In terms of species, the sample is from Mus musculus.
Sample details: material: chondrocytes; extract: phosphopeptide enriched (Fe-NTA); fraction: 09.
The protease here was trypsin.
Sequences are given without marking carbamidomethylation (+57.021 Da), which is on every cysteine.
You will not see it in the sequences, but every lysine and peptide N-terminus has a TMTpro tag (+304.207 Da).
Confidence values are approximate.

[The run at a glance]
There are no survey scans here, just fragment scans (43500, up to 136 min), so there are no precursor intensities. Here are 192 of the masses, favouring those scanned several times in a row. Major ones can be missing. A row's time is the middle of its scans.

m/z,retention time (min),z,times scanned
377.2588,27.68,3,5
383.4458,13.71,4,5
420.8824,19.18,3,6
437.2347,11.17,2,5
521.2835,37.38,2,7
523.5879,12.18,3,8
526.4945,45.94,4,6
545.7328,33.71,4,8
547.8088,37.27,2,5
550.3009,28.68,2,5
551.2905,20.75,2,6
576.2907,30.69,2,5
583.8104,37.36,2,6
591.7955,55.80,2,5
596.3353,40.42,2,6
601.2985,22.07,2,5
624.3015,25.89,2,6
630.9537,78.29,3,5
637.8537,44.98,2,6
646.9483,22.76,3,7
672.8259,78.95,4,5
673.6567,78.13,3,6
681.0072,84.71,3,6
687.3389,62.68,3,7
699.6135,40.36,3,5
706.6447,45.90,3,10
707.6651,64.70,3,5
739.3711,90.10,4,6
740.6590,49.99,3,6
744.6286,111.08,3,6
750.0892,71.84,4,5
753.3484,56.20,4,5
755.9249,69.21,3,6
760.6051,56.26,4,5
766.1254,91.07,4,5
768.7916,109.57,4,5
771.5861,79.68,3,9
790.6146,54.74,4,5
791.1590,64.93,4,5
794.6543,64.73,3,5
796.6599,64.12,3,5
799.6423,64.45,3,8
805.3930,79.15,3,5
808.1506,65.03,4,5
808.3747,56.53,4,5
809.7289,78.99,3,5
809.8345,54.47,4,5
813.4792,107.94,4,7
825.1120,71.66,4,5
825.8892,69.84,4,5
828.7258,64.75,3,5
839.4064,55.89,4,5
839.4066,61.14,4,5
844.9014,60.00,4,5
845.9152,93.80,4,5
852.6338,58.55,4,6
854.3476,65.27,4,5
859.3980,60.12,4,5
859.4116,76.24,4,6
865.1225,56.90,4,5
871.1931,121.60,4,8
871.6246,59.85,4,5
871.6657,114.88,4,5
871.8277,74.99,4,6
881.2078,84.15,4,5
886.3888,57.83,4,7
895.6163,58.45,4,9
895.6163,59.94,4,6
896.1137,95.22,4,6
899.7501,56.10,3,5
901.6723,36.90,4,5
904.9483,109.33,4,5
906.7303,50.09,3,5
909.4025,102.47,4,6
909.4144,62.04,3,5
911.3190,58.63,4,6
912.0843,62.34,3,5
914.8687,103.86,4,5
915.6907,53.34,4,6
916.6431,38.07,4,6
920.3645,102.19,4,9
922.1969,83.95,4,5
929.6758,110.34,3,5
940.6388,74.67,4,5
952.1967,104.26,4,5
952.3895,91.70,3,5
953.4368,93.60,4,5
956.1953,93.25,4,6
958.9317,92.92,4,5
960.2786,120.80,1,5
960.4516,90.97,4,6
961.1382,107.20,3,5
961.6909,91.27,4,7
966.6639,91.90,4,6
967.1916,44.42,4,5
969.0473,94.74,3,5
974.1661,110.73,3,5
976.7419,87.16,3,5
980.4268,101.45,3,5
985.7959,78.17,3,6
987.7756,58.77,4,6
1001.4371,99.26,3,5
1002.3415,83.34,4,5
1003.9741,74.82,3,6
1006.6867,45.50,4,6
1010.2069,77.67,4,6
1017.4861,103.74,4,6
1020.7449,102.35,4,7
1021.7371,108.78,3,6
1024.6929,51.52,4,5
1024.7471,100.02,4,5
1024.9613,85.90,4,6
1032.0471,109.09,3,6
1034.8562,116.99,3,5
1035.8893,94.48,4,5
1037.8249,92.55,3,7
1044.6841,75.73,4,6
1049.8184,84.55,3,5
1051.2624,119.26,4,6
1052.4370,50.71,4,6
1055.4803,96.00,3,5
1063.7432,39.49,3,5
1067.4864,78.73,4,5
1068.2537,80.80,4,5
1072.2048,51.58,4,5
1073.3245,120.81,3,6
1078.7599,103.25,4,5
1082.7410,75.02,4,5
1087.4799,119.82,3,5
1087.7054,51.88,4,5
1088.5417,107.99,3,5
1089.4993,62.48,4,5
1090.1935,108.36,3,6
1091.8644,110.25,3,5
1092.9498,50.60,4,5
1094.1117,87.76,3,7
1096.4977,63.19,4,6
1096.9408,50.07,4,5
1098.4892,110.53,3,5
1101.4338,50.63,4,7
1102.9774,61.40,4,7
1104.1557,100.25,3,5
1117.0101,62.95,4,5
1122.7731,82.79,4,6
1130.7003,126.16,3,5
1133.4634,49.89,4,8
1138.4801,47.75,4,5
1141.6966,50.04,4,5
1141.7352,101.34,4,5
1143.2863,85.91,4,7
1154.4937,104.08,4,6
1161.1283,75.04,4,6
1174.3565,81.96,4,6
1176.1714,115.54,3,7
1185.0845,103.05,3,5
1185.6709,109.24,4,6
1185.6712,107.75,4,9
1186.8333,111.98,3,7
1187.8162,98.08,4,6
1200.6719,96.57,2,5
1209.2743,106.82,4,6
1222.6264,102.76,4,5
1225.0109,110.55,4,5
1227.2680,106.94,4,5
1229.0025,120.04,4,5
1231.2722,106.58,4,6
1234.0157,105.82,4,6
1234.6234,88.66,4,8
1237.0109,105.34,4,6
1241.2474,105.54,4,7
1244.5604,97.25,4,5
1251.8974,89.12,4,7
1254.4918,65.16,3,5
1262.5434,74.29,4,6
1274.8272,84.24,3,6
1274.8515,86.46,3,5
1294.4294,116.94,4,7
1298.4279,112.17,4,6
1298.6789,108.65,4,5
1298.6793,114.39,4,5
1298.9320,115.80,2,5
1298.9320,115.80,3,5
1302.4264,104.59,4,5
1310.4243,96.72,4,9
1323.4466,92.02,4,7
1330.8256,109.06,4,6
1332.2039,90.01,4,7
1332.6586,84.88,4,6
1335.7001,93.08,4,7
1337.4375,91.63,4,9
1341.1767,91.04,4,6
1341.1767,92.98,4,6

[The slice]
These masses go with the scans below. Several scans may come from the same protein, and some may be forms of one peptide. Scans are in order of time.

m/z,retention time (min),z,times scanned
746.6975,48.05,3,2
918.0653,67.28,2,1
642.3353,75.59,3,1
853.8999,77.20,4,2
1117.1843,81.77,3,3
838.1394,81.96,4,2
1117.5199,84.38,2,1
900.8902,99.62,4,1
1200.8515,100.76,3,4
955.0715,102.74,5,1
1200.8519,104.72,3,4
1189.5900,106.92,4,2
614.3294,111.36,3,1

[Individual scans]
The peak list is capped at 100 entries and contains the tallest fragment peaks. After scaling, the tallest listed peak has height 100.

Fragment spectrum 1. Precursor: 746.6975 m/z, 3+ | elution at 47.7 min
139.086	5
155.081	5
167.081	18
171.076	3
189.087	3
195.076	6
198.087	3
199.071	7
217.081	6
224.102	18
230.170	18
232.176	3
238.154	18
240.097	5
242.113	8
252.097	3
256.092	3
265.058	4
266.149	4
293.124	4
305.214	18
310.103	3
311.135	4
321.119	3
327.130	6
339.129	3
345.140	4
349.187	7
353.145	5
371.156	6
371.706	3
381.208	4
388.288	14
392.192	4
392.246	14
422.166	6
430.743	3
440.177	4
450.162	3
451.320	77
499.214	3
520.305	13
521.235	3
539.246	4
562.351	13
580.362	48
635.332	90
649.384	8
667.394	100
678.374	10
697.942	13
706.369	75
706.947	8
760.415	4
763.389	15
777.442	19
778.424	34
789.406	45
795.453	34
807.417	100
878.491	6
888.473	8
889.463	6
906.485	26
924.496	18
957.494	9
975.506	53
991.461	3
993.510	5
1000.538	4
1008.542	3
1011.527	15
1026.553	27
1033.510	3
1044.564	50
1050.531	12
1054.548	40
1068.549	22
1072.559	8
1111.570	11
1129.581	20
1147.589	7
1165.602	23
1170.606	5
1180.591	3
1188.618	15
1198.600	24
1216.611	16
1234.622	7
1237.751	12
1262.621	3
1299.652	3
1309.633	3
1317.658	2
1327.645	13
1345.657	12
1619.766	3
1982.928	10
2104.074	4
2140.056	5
Rank 1: SQDATVS[Phospho]PGSEQSEK - 99%
Assigned peaks: 155.081 -> internal PG | 189.087 -> internal SE-28 | 199.071 -> internal SE-18 | 217.081 -> internal SE | 224.102 -> internal PGS-18 | 242.113 -> internal PGS | 265.058 -> internal S[Phospho]P | 305.214 -> cleaved tag | 327.130 -> internal SEQ-18 | 345.140 -> internal SEQ | 371.156 -> internal PGSE | 392.246 -> b1 | 451.320 -> y1 | 499.214 -> internal PGSEQ | 520.305 -> b2 | 562.351 -> y2-18 | 580.362 -> y2 | 635.332 -> b3 | 649.384 -> y3-18 | 667.394 -> y3 | 678.374 -> a4 | 706.369 -> b4 | 777.442 -> y4-18 | 778.424 -> y4-17 | 789.406 -> b5-18 | 795.453 -> y4 | 807.417 -> b5 | 878.491 -> a6 | 888.473 -> b6-18 | 889.463 -> b6-17 | 906.485 -> b6 | 924.496 -> y5 | 975.506 -> b7-98 | 993.510 -> y6-18 | 1011.527 -> y6 | 1050.531 -> y7-18 | 1068.549 -> y7 | 1072.559 -> b8-98 | 1129.581 -> b9-98 | 1147.589 -> y8-18 | 1165.602 -> y8 | 1216.611 -> b10-98 | 1234.622 -> y9-98 | 1345.657 -> b11-98

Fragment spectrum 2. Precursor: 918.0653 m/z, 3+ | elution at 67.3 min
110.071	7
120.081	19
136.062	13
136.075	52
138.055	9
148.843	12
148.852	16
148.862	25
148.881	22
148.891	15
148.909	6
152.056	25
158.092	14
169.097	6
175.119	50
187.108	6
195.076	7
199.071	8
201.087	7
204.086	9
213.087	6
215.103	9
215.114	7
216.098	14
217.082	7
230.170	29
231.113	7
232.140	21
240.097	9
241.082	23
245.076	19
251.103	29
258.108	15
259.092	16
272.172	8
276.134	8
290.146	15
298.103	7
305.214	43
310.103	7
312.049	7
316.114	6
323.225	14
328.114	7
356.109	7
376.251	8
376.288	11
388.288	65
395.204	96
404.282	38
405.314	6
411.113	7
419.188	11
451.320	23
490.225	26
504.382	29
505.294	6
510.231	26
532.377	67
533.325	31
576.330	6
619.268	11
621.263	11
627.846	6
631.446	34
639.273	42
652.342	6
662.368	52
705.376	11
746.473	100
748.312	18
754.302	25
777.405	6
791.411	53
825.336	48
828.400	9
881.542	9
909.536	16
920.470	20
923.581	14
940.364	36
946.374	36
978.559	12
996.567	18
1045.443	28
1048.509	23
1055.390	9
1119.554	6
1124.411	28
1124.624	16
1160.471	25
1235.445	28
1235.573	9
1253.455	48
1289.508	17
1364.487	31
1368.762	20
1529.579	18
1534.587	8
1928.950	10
Rank 1: none found

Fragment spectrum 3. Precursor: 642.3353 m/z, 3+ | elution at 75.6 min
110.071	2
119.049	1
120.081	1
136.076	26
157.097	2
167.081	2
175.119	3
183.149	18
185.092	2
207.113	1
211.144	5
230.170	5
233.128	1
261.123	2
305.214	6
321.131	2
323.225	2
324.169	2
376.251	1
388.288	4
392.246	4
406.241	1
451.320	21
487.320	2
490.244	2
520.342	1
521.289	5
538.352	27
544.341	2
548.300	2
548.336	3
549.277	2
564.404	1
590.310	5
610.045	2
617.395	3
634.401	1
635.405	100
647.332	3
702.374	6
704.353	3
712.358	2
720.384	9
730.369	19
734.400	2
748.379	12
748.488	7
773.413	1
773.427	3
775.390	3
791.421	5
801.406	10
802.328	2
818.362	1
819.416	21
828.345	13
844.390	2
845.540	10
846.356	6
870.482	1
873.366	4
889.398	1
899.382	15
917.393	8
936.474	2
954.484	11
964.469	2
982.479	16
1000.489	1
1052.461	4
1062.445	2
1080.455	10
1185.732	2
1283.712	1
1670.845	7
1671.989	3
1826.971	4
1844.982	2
Rank 1: SES[Phospho]GTAYPLPSK - 99%
Assigned peaks: 136.076 -> immonium Y | 157.097 -> internal PS-28 | 167.081 -> internal PS-18 | 183.149 -> internal PL-28 | 185.092 -> internal PS | 211.144 -> internal PL | 233.128 -> internal YP-28 | 261.123 -> internal YP | 305.214 -> cleaved tag | 392.246 -> b1 | 451.320 -> y1 | 520.342 -> y2-18 | 521.289 -> b2 | 538.352 -> y2 | 590.310 -> b3-98 | 617.395 -> y3-18 | 635.405 -> y3 | 647.332 -> b4-98 | 748.379 -> b5-98 | 748.488 -> y4 | 818.362 -> a5 | 819.416 -> b6-98 | 828.345 -> b5-18 | 845.540 -> y5 | 846.356 -> b5 | 889.398 -> a6 | 899.382 -> b6-18 | 917.393 -> b6 | 982.479 -> b7-98 | 1052.461 -> a7 | 1062.445 -> b7-18 | 1080.455 -> b7

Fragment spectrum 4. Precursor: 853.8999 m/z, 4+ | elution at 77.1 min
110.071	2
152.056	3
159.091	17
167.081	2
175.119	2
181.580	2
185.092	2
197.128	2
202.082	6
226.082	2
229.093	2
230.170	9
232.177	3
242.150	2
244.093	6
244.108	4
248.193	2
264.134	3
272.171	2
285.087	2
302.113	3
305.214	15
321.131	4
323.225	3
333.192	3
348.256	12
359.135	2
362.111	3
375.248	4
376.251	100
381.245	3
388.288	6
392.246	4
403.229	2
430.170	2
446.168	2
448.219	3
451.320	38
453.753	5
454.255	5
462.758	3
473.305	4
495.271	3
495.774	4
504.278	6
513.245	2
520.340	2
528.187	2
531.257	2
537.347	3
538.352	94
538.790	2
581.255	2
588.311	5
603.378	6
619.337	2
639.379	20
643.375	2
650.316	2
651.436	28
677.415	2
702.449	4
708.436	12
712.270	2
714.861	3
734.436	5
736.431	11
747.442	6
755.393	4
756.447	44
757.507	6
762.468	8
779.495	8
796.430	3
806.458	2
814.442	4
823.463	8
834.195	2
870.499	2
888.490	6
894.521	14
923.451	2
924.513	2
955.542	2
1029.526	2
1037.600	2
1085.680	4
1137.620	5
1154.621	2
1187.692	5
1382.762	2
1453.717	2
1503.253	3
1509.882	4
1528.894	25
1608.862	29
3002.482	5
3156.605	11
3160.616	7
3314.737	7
Rank 1: APPS[Phospho]PSTTSSNNNSSSSSNSGWDQLSK - 85%; something unlisted - 15%
Assigned peaks: 159.091 -> immonium W | 167.081 -> internal PS-18 | 185.092 -> internal PS | 202.082 -> internal SN | 229.093 -> internal NN | 242.150 -> internal QL | 244.093 -> internal DQ | 244.108 -> internal GW | 302.113 -> internal WD | 305.214 -> cleaved tag | 348.256 -> a1 | 359.135 -> internal GWD | 362.111 -> internal PPS[Phospho] | 376.251 -> b1 | 381.245 -> y4-18^2+ | 430.170 -> internal WDQ | 446.168 -> internal SGWD | 451.320 -> y1 | 473.305 -> b2 | 520.340 -> y2-18 | 538.352 -> y2 | 639.379 -> b4-98 | 651.436 -> y3 | 736.431 -> b5-98 | 762.468 -> y4-17 | 779.495 -> y4 | 823.463 -> b6-98 | 894.521 -> y5 | 924.513 -> b7-98 | 1137.620 -> y7

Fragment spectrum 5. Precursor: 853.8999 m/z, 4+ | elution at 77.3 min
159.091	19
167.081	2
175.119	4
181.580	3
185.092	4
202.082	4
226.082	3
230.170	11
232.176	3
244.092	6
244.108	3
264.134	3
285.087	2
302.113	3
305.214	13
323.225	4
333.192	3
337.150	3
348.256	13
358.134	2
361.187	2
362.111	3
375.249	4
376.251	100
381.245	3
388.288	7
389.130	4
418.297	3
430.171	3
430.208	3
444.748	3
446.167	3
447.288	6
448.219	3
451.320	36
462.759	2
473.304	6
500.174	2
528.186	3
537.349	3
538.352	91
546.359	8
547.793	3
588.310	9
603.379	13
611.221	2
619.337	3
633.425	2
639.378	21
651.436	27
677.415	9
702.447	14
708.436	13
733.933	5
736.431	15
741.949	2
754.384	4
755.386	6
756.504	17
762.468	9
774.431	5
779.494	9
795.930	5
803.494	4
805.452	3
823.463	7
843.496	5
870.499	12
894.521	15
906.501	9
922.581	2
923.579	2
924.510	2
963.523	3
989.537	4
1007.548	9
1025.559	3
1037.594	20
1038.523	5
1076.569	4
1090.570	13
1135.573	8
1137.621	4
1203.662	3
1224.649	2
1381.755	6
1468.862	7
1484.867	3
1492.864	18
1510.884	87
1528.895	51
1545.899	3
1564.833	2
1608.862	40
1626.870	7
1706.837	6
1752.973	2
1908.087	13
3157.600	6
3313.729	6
Same precursor as scan 4 and at about the same time. Recurring here: scan 4's b1, b2, y1, y2, y3, y4, y5 and y7.
Rank 1: APPS[Phospho]PSTTSSNNNSSSSSNSGWDQLSK - 95%
Assigned peaks: 159.091 -> immonium W | 305.214 -> cleaved tag | 348.256 -> a1 | 362.111 -> internal PPS[Phospho] | 376.251 -> b1 | 381.245 -> y4-18^2+ | 430.171 -> internal WDQ | 446.167 -> internal SGWD | 451.320 -> y1 | 473.304 -> b2 | 538.352 -> y2 | 633.425 -> y3-18 | 639.378 -> b4-98 | 651.436 -> y3 | 736.431 -> b5-98 | 762.468 -> y4-17 | 779.494 -> y4 | 823.463 -> b6-98 | 894.521 -> y5 | 924.510 -> b7-98 | 1025.559 -> b8-98 | 1137.621 -> y7 | 1224.649 -> y8

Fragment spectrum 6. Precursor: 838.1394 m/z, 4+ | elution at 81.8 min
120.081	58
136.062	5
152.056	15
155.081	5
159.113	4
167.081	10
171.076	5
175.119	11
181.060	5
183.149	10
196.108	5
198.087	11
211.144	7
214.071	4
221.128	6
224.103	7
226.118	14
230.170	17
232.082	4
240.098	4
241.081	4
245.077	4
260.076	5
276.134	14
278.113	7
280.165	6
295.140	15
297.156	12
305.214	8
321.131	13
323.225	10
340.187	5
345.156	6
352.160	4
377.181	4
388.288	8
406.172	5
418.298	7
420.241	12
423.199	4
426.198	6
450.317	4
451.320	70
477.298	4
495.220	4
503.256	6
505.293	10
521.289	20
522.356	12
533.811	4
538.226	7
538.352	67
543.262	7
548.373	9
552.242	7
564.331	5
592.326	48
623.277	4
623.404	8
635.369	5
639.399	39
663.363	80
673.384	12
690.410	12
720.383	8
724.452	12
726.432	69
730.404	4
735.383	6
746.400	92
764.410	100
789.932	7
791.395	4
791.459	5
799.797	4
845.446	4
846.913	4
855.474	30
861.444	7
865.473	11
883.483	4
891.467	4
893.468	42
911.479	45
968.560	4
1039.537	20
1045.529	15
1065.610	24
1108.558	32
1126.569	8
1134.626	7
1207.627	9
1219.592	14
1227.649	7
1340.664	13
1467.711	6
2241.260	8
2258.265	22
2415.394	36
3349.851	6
Rank 1: DTAATFQSVDGS[Phospho]PQAEQS[Phospho]PLESTSK - 99%
Assigned peaks: 120.081 -> immonium F | 183.149 -> internal PL-28 | 211.144 -> internal PL | 226.118 -> internal PQ | 276.134 -> internal FQ | 297.156 -> internal PQA | 305.214 -> cleaved tag | 340.187 -> internal PLE | 377.181 -> internal TFQ | 420.241 -> b1 | 426.198 -> internal PQAE | 451.320 -> y1 | 521.289 -> b2 | 538.352 -> y2 | 564.331 -> a3 | 592.326 -> b3 | 635.369 -> a4 | 639.399 -> y3 | 663.363 -> b4 | 726.432 -> y4 | 746.400 -> b5-18 | 764.410 -> b5 | 855.474 -> y5 | 883.483 -> a6 | 893.468 -> b6-18 | 911.479 -> b6 | 968.560 -> y6 | 1039.537 -> b7 | 1065.610 -> y7 | 1108.558 -> b8-18 | 1126.569 -> b8 | 1134.626 -> y8-98 | 1207.627 -> b9-18 | 1340.664 -> b10

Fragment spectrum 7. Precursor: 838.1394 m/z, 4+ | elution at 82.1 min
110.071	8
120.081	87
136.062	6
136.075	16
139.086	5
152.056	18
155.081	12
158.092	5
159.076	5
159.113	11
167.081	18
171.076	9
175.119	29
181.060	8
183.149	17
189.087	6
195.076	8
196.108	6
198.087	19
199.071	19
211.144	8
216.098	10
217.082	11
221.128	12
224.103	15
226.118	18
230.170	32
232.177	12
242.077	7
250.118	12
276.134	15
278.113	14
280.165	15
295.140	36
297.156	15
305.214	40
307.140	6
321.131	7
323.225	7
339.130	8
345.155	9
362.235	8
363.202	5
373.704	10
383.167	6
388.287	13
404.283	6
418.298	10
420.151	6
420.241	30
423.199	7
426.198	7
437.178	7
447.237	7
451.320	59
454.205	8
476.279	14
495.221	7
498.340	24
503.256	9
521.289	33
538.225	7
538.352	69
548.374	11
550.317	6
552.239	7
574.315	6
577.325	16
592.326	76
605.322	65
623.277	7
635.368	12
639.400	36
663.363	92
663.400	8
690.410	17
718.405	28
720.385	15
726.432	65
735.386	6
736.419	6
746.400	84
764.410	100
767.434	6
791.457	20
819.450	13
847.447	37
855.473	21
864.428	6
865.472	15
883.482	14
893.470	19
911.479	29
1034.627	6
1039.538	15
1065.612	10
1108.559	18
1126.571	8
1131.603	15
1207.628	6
Same precursor as scan 6 and at about the same time. Shared peaks include scan 6's b7, b8, y1, y2, y3, y4, y5 and y7.
Rank 1: DTAATFQSVDGS[Phospho]PQAEQS[Phospho]PLESTSK - 90%; DTAATFQS[Phospho]VDGS[Phospho]PQAEQSPLESTSK - 5%
Too few site-determining ions to place the modification firmly.
Assigned peaks for the first candidate: 120.081 -> immonium F | 171.076 -> internal ST-18 | 183.149 -> internal PL-28 | 189.087 -> internal ST | 198.087 -> internal QS-18 | 199.071 -> internal ES-18 | 211.144 -> internal PL | 216.098 -> internal QS | 217.082 -> internal ES | 226.118 -> internal PQ | 276.134 -> internal FQ | 297.156 -> internal PQA | 305.214 -> cleaved tag | 420.241 -> b1 | 426.198 -> internal PQAE | 451.320 -> y1 | 521.289 -> b2 | 538.352 -> y2 | 574.315 -> b3-18 | 592.326 -> b3 | 635.368 -> a4 | 639.400 -> y3 | 663.363 -> b4 | 726.432 -> y4 | 736.419 -> a5 | 746.400 -> b5-18 | 764.410 -> b5 | 855.473 -> y5 | 883.482 -> a6 | 893.470 -> b6-18 | 911.479 -> b6 | 1039.538 -> b7 | 1065.612 -> y7 | 1108.559 -> b8-18 | 1126.571 -> b8 | 1207.628 -> b9-18

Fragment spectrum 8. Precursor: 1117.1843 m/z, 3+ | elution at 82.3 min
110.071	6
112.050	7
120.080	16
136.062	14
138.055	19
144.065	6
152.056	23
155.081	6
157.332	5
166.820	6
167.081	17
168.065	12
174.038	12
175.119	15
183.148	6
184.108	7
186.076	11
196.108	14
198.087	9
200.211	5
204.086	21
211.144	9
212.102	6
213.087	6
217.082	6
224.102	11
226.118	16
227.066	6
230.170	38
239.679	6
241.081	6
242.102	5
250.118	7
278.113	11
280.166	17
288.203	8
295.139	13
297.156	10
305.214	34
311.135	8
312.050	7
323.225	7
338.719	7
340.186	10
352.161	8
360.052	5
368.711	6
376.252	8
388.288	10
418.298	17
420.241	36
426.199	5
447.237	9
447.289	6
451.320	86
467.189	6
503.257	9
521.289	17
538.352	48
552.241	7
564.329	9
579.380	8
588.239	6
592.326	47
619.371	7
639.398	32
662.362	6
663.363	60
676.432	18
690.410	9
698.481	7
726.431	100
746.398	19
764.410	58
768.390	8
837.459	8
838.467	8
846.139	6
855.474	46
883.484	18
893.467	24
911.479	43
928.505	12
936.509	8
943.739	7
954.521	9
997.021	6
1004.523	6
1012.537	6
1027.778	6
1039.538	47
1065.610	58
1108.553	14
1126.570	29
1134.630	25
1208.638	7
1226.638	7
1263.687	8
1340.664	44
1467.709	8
Same neutral mass as scan 6, at another charge and at about the same time. Recurring here: scan 6's b8, b10, y1, y2, y3, y4, y5 and y7.
Rank 1: DTAATFQSVDGS[Phospho]PQAEQS[Phospho]PLESTSK - 99%
Assigned peaks: 120.080 -> immonium F | 183.148 -> internal PL-28 | 211.144 -> internal PL | 217.082 -> internal ES | 226.118 -> internal PQ | 297.156 -> internal PQA | 305.214 -> cleaved tag | 340.186 -> internal PLE | 420.241 -> b1 | 426.199 -> internal PQAE | 451.320 -> y1 | 521.289 -> b2 | 538.352 -> y2 | 564.329 -> a3 | 592.326 -> b3 | 639.398 -> y3 | 663.363 -> b4 | 726.431 -> y4 | 746.398 -> b5-18 | 764.410 -> b5 | 837.459 -> y5-18 | 838.467 -> y5-18 isotope | 855.474 -> y5 | 883.484 -> a6 | 893.467 -> b6-18 | 911.479 -> b6 | 1039.538 -> b7 | 1065.610 -> y7 | 1108.553 -> b8-18 | 1126.570 -> b8 | 1134.630 -> y8-98 | 1340.664 -> b10

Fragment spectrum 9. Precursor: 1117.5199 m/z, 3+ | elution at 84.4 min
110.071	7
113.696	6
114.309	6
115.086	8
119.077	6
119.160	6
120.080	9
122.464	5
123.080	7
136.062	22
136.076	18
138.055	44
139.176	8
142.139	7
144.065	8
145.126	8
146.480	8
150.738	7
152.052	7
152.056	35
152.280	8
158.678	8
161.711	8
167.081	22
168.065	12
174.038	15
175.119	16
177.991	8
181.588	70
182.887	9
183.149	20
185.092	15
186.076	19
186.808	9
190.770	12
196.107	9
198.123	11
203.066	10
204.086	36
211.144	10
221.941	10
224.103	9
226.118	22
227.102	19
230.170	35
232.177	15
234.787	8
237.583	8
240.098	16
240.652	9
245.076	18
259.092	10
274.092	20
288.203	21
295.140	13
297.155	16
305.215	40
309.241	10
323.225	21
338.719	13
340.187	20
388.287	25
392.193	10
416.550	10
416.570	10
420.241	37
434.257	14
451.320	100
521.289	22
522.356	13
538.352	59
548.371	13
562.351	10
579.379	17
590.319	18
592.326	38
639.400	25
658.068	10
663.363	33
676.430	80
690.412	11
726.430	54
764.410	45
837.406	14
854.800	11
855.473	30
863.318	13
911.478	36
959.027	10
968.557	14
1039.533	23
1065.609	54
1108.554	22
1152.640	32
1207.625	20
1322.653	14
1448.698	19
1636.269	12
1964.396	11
Rank 1: DTAATFQS[Phospho]VDGS[Phospho]PQAEQSPLESTSK as its M+1 isotope - 95%
Assigned peaks: 120.080 -> immonium F | 297.155 -> internal PQA | 305.215 -> cleaved tag | 340.187 -> internal PLE | 420.241 -> b1 | 451.320 -> y1 | 521.289 -> b2 | 538.352 -> y2 | 592.326 -> b3 | 639.400 -> y3 | 663.363 -> b4 | 726.430 -> y4 | 764.410 -> b5 | 855.473 -> y5 | 911.478 -> b6 | 968.557 -> y6 | 1039.533 -> b7 | 1065.609 -> y7 | 1108.554 -> b8-98 | 1152.640 -> y8 | 1207.625 -> b9-98 | 1322.653 -> b10-98

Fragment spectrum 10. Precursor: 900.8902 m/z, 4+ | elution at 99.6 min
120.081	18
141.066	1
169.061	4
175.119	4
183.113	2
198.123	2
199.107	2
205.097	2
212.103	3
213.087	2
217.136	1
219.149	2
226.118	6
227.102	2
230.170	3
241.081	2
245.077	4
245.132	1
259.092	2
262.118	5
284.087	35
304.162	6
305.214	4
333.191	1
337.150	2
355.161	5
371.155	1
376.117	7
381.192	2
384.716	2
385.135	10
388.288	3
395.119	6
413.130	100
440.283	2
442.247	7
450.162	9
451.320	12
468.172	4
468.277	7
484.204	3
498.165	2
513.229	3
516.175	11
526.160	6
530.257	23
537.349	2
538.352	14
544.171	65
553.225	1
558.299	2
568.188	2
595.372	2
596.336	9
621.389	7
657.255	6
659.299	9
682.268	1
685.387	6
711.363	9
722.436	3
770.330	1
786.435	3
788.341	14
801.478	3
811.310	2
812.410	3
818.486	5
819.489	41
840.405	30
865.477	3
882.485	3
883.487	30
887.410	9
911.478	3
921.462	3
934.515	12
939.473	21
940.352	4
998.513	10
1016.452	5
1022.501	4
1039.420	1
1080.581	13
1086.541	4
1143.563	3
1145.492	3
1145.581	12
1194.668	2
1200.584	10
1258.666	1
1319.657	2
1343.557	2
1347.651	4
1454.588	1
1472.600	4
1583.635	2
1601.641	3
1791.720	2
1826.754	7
Rank 1: YQDEVFGGFVTEPQEES[Phospho]EEEVEEPEER - 98%
Assigned peaks: 120.081 -> immonium F | 175.119 -> y1 | 262.118 -> internal FGG | 304.162 -> y2 | 305.214 -> cleaved tag | 337.150 -> internal EPQ-18 | 355.161 -> internal EPQ | 440.283 -> a1 | 468.277 -> b1 | 484.204 -> internal EPQE | 513.229 -> y4-17 | 530.257 -> y4 | 596.336 -> b2 | 659.299 -> y5 | 711.363 -> b3 | 770.330 -> y6-18 | 788.341 -> y6 | 812.410 -> a4 | 840.405 -> b4 | 887.410 -> y7 | 911.478 -> a5 | 921.462 -> b5-18 | 939.473 -> b5 | 1016.452 -> y8 | 1086.541 -> b6 | 1143.563 -> b7 | 1145.492 -> y9 | 1200.584 -> b8 | 1319.657 -> a9 | 1343.557 -> y11-98 | 1347.651 -> b9 | 1472.600 -> y12-98 | 1601.641 -> y13-98 | 1826.754 -> y15-98

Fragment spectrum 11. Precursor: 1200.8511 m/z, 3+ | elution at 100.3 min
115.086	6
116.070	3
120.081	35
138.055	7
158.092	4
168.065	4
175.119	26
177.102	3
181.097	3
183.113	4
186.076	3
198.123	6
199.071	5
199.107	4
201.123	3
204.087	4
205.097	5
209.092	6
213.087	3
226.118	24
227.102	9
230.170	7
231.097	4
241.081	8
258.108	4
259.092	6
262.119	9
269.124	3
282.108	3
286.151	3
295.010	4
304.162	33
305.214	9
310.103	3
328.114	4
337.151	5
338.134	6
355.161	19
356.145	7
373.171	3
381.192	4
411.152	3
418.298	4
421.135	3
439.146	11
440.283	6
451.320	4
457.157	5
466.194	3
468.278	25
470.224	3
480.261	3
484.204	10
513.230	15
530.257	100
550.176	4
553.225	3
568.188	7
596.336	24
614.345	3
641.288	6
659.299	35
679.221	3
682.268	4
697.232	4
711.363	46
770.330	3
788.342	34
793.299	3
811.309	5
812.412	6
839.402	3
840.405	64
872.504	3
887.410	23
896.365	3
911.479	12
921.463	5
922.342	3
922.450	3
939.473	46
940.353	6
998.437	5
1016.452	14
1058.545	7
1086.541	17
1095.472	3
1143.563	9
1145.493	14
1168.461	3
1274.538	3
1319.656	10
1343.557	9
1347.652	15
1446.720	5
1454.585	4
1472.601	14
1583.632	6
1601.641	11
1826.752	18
Same neutral mass as scan 10, at another charge. Shared peaks include that scan's y1, y2, y4, y5, y6, y7, y8 and y9.
Rank 1: YQDEVFGGFVTEPQEES[Phospho]EEEVEEPEER - 99%
Assigned peaks: 120.081 -> immonium F | 158.092 -> y1-17 | 175.119 -> y1 | 177.102 -> internal FG-28 | 183.113 -> internal VT-18 | 198.123 -> internal PQ-28 | 199.107 -> internal EP-28 | 201.123 -> internal VT | 205.097 -> internal FG | 209.092 -> internal EP-18 | 213.087 -> internal TE-18 | 226.118 -> internal PQ | 227.102 -> internal EP | 231.097 -> internal TE | 241.081 -> internal EE-18 | 258.108 -> internal QE | 259.092 -> internal EE | 262.119 -> internal FGG | 286.151 -> y2-18 | 304.162 -> y2 | 305.214 -> cleaved tag | 337.151 -> internal EPQ-18 | 338.134 -> internal EEP-18 | 355.161 -> internal EPQ | 356.145 -> internal EEP | 440.283 -> a1 | 468.278 -> b1 | 484.204 -> internal EPQE | 513.230 -> y4-17 | 530.257 -> y4 | 596.336 -> b2 | 641.288 -> y5-18 | 659.299 -> y5 | 711.363 -> b3 | 770.330 -> y6-18 | 788.342 -> y6 | 812.412 -> a4 | 840.405 -> b4 | 887.410 -> y7 | 911.479 -> a5 | 921.463 -> b5-18 | 922.450 -> b5-17 | 939.473 -> b5 | 998.437 -> y8-18 | 1016.452 -> y8 | 1058.545 -> a6 | 1086.541 -> b6 | 1143.563 -> b7 | 1145.493 -> y9 | 1274.538 -> y10 | 1319.656 -> a9 | 1343.557 -> y11-98 | 1347.652 -> b9 | 1446.720 -> b10 | 1472.601 -> y12-98 | 1601.641 -> y13-98 | 1826.752 -> y15-98

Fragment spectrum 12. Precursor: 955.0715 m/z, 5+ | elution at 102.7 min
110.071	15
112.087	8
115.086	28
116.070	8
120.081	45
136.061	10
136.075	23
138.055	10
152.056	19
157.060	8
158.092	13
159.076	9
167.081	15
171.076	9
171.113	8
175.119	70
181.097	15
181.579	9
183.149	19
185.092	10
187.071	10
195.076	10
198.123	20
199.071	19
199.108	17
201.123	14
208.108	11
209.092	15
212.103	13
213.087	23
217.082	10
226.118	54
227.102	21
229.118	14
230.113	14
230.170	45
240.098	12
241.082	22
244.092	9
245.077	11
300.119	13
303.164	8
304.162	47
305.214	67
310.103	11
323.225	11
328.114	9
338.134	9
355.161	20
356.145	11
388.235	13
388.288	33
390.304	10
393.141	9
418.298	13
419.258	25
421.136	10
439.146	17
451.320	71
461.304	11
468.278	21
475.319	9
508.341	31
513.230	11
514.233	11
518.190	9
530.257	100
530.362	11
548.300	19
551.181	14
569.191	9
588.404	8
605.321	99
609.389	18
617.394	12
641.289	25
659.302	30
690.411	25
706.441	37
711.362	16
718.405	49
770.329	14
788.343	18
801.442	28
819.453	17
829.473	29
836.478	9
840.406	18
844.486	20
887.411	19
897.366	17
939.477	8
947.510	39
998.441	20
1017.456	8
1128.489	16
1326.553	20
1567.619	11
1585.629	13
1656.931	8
Rank 1: NEGITQPLPDSPKPM[Oxidation]GTDQAIDALSSDFTCSS[Phospho]PTGK - 75%; NEGITQPLPDS[Phospho]PKPM[Oxidation]GTDQAIDALSSDFTCSSPTGK - 5%; something unlisted - 20%
Too few site-determining ions to place the modification firmly.
Assigned peaks for the first candidate: 120.081 -> immonium F | 300.119 -> internal PDS | 305.214 -> cleaved tag | 388.235 -> y5-98^2+ | 419.258 -> b1 | 421.136 -> internal M[Oxidation]GTD | 451.320 -> y1 | 508.341 -> y2 | 518.190 -> internal PM[Oxidation]GTD | 548.300 -> b2 | 605.321 -> b3 | 609.389 -> y3 | 617.394 -> internal SPK | 690.411 -> a4 | 706.441 -> y4 | 718.405 -> b4 | 801.442 -> b5-18 | 819.453 -> b5 | 829.473 -> internal PDSPK | 947.510 -> b6

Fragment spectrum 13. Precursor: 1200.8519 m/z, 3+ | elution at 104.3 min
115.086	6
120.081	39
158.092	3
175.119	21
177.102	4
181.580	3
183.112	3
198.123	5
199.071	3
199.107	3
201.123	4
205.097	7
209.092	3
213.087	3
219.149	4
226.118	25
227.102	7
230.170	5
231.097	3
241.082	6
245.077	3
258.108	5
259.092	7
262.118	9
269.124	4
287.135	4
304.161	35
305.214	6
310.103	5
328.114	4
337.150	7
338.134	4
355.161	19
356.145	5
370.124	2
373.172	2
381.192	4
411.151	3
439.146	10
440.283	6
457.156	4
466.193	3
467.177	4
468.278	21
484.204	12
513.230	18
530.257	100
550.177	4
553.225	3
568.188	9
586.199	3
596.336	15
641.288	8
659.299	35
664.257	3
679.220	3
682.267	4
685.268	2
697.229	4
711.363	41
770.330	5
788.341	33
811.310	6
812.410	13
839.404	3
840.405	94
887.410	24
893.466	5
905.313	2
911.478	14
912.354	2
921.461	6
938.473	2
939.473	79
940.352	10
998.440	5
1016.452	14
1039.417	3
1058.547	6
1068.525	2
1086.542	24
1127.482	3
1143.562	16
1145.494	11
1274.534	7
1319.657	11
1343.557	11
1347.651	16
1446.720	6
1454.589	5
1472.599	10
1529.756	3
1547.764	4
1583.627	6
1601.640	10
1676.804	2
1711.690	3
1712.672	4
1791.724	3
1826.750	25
The same neutral mass as scan 10, at another charge, but 5 min later. Recurring here: scan 10's y1, y2, y4, y5, y6, y7, y8 and y9.
Rank 1: YQDEVFGGFVTEPQEES[Phospho]EEEVEEPEER - 99%
Assigned peaks: 120.081 -> immonium F | 158.092 -> y1-17 | 175.119 -> y1 | 177.102 -> internal FG-28 | 183.112 -> internal VT-18 | 198.123 -> internal PQ-28 | 199.107 -> internal EP-28 | 201.123 -> internal VT | 205.097 -> internal FG | 209.092 -> internal EP-18 | 213.087 -> internal TE-18 | 226.118 -> internal PQ | 227.102 -> internal EP | 231.097 -> internal TE | 241.082 -> internal EE-18 | 245.077 -> internal DE | 258.108 -> internal QE | 259.092 -> internal EE | 262.118 -> internal FGG | 287.135 -> y2-17 | 304.161 -> y2 | 305.214 -> cleaved tag | 337.150 -> internal EPQ-18 | 338.134 -> internal EEP-18 | 355.161 -> internal EPQ | 356.145 -> internal EEP | 440.283 -> a1 | 468.278 -> b1 | 484.204 -> internal EPQE | 513.230 -> y4-17 | 530.257 -> y4 | 596.336 -> b2 | 641.288 -> y5-18 | 659.299 -> y5 | 711.363 -> b3 | 770.330 -> y6-18 | 788.341 -> y6 | 812.410 -> a4 | 840.405 -> b4 | 887.410 -> y7 | 911.478 -> a5 | 921.461 -> b5-18 | 939.473 -> b5 | 998.440 -> y8-18 | 1016.452 -> y8 | 1058.547 -> a6 | 1068.525 -> b6-18 | 1086.542 -> b6 | 1127.482 -> y9-18 | 1143.562 -> b7 | 1145.494 -> y9 | 1274.534 -> y10 | 1319.657 -> a9 | 1343.557 -> y11-98 | 1347.651 -> b9 | 1446.720 -> b10 | 1472.599 -> y12-98 | 1529.756 -> b11-18 | 1547.764 -> b11 | 1601.640 -> y13-98 | 1676.804 -> b12 | 1826.750 -> y15-98

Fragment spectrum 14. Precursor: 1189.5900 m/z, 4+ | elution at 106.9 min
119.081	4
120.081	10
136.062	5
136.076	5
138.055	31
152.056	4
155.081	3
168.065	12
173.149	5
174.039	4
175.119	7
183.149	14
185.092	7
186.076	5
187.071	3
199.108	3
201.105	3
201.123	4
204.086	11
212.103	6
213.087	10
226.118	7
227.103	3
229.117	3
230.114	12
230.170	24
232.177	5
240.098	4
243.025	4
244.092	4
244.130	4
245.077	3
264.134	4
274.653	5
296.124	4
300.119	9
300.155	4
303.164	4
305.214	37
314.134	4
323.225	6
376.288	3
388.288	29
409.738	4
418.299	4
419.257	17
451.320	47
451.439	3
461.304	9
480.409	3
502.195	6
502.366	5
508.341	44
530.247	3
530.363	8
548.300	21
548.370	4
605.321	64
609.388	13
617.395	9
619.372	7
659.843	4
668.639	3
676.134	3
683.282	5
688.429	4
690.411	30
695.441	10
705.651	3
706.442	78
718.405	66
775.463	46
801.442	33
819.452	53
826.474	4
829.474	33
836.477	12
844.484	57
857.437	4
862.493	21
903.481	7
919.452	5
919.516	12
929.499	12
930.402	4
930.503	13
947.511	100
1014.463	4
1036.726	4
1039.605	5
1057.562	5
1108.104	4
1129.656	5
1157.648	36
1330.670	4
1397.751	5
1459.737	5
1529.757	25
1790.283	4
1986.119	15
Rank 1: NEGITQPLPDSPKPMGTDQAIDALSSDFTCSS[Phospho]PTGK - 85%; something unlisted - 15%
Assigned peaks: 120.081 -> immonium F | 185.092 -> internal SP | 187.071 -> internal EG | 199.108 -> internal PT | 201.123 -> internal LS | 212.103 -> internal TQ-18 | 213.087 -> internal PD | 226.118 -> internal QP | 229.117 -> internal ID | 230.114 -> internal TQ | 244.092 -> internal DQ | 300.119 -> internal PDS | 300.155 -> internal EGI | 305.214 -> cleaved tag | 419.257 -> b1 | 451.320 -> y1 | 502.195 -> internal PMGTD | 502.366 -> internal PK-28 | 508.341 -> y2 | 530.363 -> internal PK | 548.300 -> b2 | 605.321 -> b3 | 609.388 -> y3 | 617.395 -> internal SPK | 688.429 -> y4-18 | 690.411 -> a4 | 706.442 -> y4 | 718.405 -> b4 | 775.463 -> y5-98 | 801.442 -> b5-18 | 819.452 -> b5 | 829.474 -> internal PDSPK | 862.493 -> y6-98 | 919.516 -> a6 | 929.499 -> b6-18 | 930.503 -> b6-18 isotope | 947.511 -> b6 | 1129.656 -> a8 | 1157.648 -> b8 | 1986.119 -> b13

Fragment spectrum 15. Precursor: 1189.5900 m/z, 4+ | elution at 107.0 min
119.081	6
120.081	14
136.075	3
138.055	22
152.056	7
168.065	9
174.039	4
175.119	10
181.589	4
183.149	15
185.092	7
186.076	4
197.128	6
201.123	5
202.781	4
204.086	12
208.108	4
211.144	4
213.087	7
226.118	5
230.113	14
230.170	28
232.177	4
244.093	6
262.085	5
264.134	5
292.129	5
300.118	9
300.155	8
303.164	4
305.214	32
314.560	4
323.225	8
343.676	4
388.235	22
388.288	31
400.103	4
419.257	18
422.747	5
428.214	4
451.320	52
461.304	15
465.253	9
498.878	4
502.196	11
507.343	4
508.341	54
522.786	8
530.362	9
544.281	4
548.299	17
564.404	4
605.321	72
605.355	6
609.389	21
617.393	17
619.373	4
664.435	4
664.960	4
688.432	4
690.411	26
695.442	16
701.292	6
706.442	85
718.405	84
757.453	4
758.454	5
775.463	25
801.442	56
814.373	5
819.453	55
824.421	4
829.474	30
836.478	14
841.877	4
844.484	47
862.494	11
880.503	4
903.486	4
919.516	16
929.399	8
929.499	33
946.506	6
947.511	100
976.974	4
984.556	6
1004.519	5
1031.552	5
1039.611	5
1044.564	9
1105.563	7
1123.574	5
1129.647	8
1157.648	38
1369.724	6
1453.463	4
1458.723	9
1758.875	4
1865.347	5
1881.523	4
The same precursor as scan 14 and at about the same time. Shared peaks include that scan's b4, b5, b6, b8, y1, y2, y3 and y4.
Rank 1: NEGITQPLPDSPKPMGTDQAIDALSSDFTCSS[Phospho]PTGK - 80%; NEGITQPLPDS[Phospho]PKPMGTDQAIDALSSDFTCSSPTGK - 5%
Too few site-determining ions to place the modification firmly.
Assigned peaks for the first candidate: 120.081 -> immonium F | 183.149 -> internal PL-28 | 185.092 -> internal SP | 201.123 -> internal LS | 211.144 -> internal PL | 213.087 -> internal PD | 226.118 -> internal QP | 230.113 -> internal TQ | 244.093 -> internal DQ | 262.085 -> internal TC | 300.118 -> internal PDS | 300.155 -> internal EGI | 305.214 -> cleaved tag | 388.235 -> y5-98^2+ | 419.257 -> b1 | 428.214 -> y5-18^2+ | 451.320 -> y1 | 502.196 -> internal PMGTD | 508.341 -> y2 | 530.362 -> internal PK | 548.299 -> b2 | 605.321 -> b3 | 609.389 -> y3 | 617.393 -> internal SPK | 688.432 -> y4-18 | 690.411 -> a4 | 706.442 -> y4 | 718.405 -> b4 | 758.454 -> internal PKPM | 775.463 -> y5-98 | 801.442 -> b5-18 | 819.453 -> b5 | 829.474 -> internal PDSPK | 862.494 -> y6-98 | 919.516 -> a6 | 929.499 -> b6-18 | 947.511 -> b6 | 984.556 -> b13-18^2+ | 1044.564 -> b7 | 1123.574 -> y8-98 | 1129.647 -> a8 | 1157.648 -> b8 | 1369.724 -> b10

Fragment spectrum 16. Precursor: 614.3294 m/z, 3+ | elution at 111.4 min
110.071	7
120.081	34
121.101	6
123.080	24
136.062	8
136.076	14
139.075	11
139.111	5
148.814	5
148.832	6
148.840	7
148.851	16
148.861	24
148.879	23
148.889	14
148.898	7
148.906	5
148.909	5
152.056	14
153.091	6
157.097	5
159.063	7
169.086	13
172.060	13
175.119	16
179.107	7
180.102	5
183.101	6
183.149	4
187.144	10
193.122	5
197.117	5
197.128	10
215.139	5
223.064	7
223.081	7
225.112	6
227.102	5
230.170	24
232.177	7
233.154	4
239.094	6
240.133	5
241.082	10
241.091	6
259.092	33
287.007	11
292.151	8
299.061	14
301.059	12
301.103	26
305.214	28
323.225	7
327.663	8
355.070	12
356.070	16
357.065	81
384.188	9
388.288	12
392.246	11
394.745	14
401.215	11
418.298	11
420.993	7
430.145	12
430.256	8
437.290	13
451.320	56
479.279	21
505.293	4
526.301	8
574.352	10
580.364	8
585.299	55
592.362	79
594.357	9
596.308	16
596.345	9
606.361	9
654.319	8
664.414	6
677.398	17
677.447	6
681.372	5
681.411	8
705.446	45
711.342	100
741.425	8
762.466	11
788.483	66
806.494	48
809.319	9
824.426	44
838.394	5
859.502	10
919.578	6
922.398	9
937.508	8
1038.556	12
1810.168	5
Rank 1: SSLLTILGS[Phospho]PSPER - 99%
Assigned peaks: 175.119 -> y1 | 305.214 -> cleaved tag | 327.663 -> y6-98^2+ | 384.188 -> y3-17 | 392.246 -> b1 | 401.215 -> y3 | 479.279 -> b2 | 574.352 -> b3-18 | 585.299 -> y5 | 592.362 -> b3 | 654.319 -> y6-98 | 677.447 -> a4 | 705.446 -> b4 | 711.342 -> y7-98 | 788.483 -> b5-18 | 806.494 -> b5 | 809.319 -> y7 | 824.426 -> y8-98 | 919.578 -> b6 | 922.398 -> y8 | 937.508 -> y9-98 | 1038.556 -> y10-98

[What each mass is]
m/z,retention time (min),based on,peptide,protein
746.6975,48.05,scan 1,SQDATVS[Phospho]PGSEQSEK,Zc3hc1
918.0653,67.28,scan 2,not assigned,-
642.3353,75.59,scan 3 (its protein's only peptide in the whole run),SES[Phospho]GTAYPLPSK,Tanc1 (rests on one peptide)
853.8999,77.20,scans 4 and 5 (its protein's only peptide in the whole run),APPS[Phospho]PSTTSSNNNSSSSSNSGWDQLSK,Rbms1 (rests on one peptide)
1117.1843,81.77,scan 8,DTAATFQSVDGS[Phospho]PQAEQS[Phospho]PLESTSK,Zc3hc1
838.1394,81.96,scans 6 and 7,DTAATFQSVDGS[Phospho]PQAEQS[Phospho]PLESTSK,Zc3hc1
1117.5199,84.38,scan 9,DTAATFQS[Phospho]VDGS[Phospho]PQAEQSPLESTSK as its M+1 isotope,Zc3hc1
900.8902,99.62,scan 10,YQDEVFGGFVTEPQEES[Phospho]EEEVEEPEER,G3bp1
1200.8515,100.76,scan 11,YQDEVFGGFVTEPQEES[Phospho]EEEVEEPEER,G3bp1
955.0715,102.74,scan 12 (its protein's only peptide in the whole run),NEGITQPLPDSPKPM[Oxidation]GTDQAIDALSSDFTCSS[Phospho]PTGK (uncertain),"Cast, if the peptide is right (rests on one peptide)"
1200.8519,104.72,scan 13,YQDEVFGGFVTEPQEES[Phospho]EEEVEEPEER,G3bp1
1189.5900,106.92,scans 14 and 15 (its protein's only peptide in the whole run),NEGITQPLPDSPKPMGTDQAIDALSSDFTCSS[Phospho]PTGK,Cast (rests on one peptide)
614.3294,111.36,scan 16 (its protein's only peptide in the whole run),SSLLTILGS[Phospho]PSPER,Ccdc102a (rests on one peptide)

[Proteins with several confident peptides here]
- Scans 1, 6, 7, 8 and 9: 2 peptides of Zinc finger C3HC-type protein 1 (Zc3hc1, Q80YV2). These scans cover residues 51-75 and 328-342 of its 501 residues.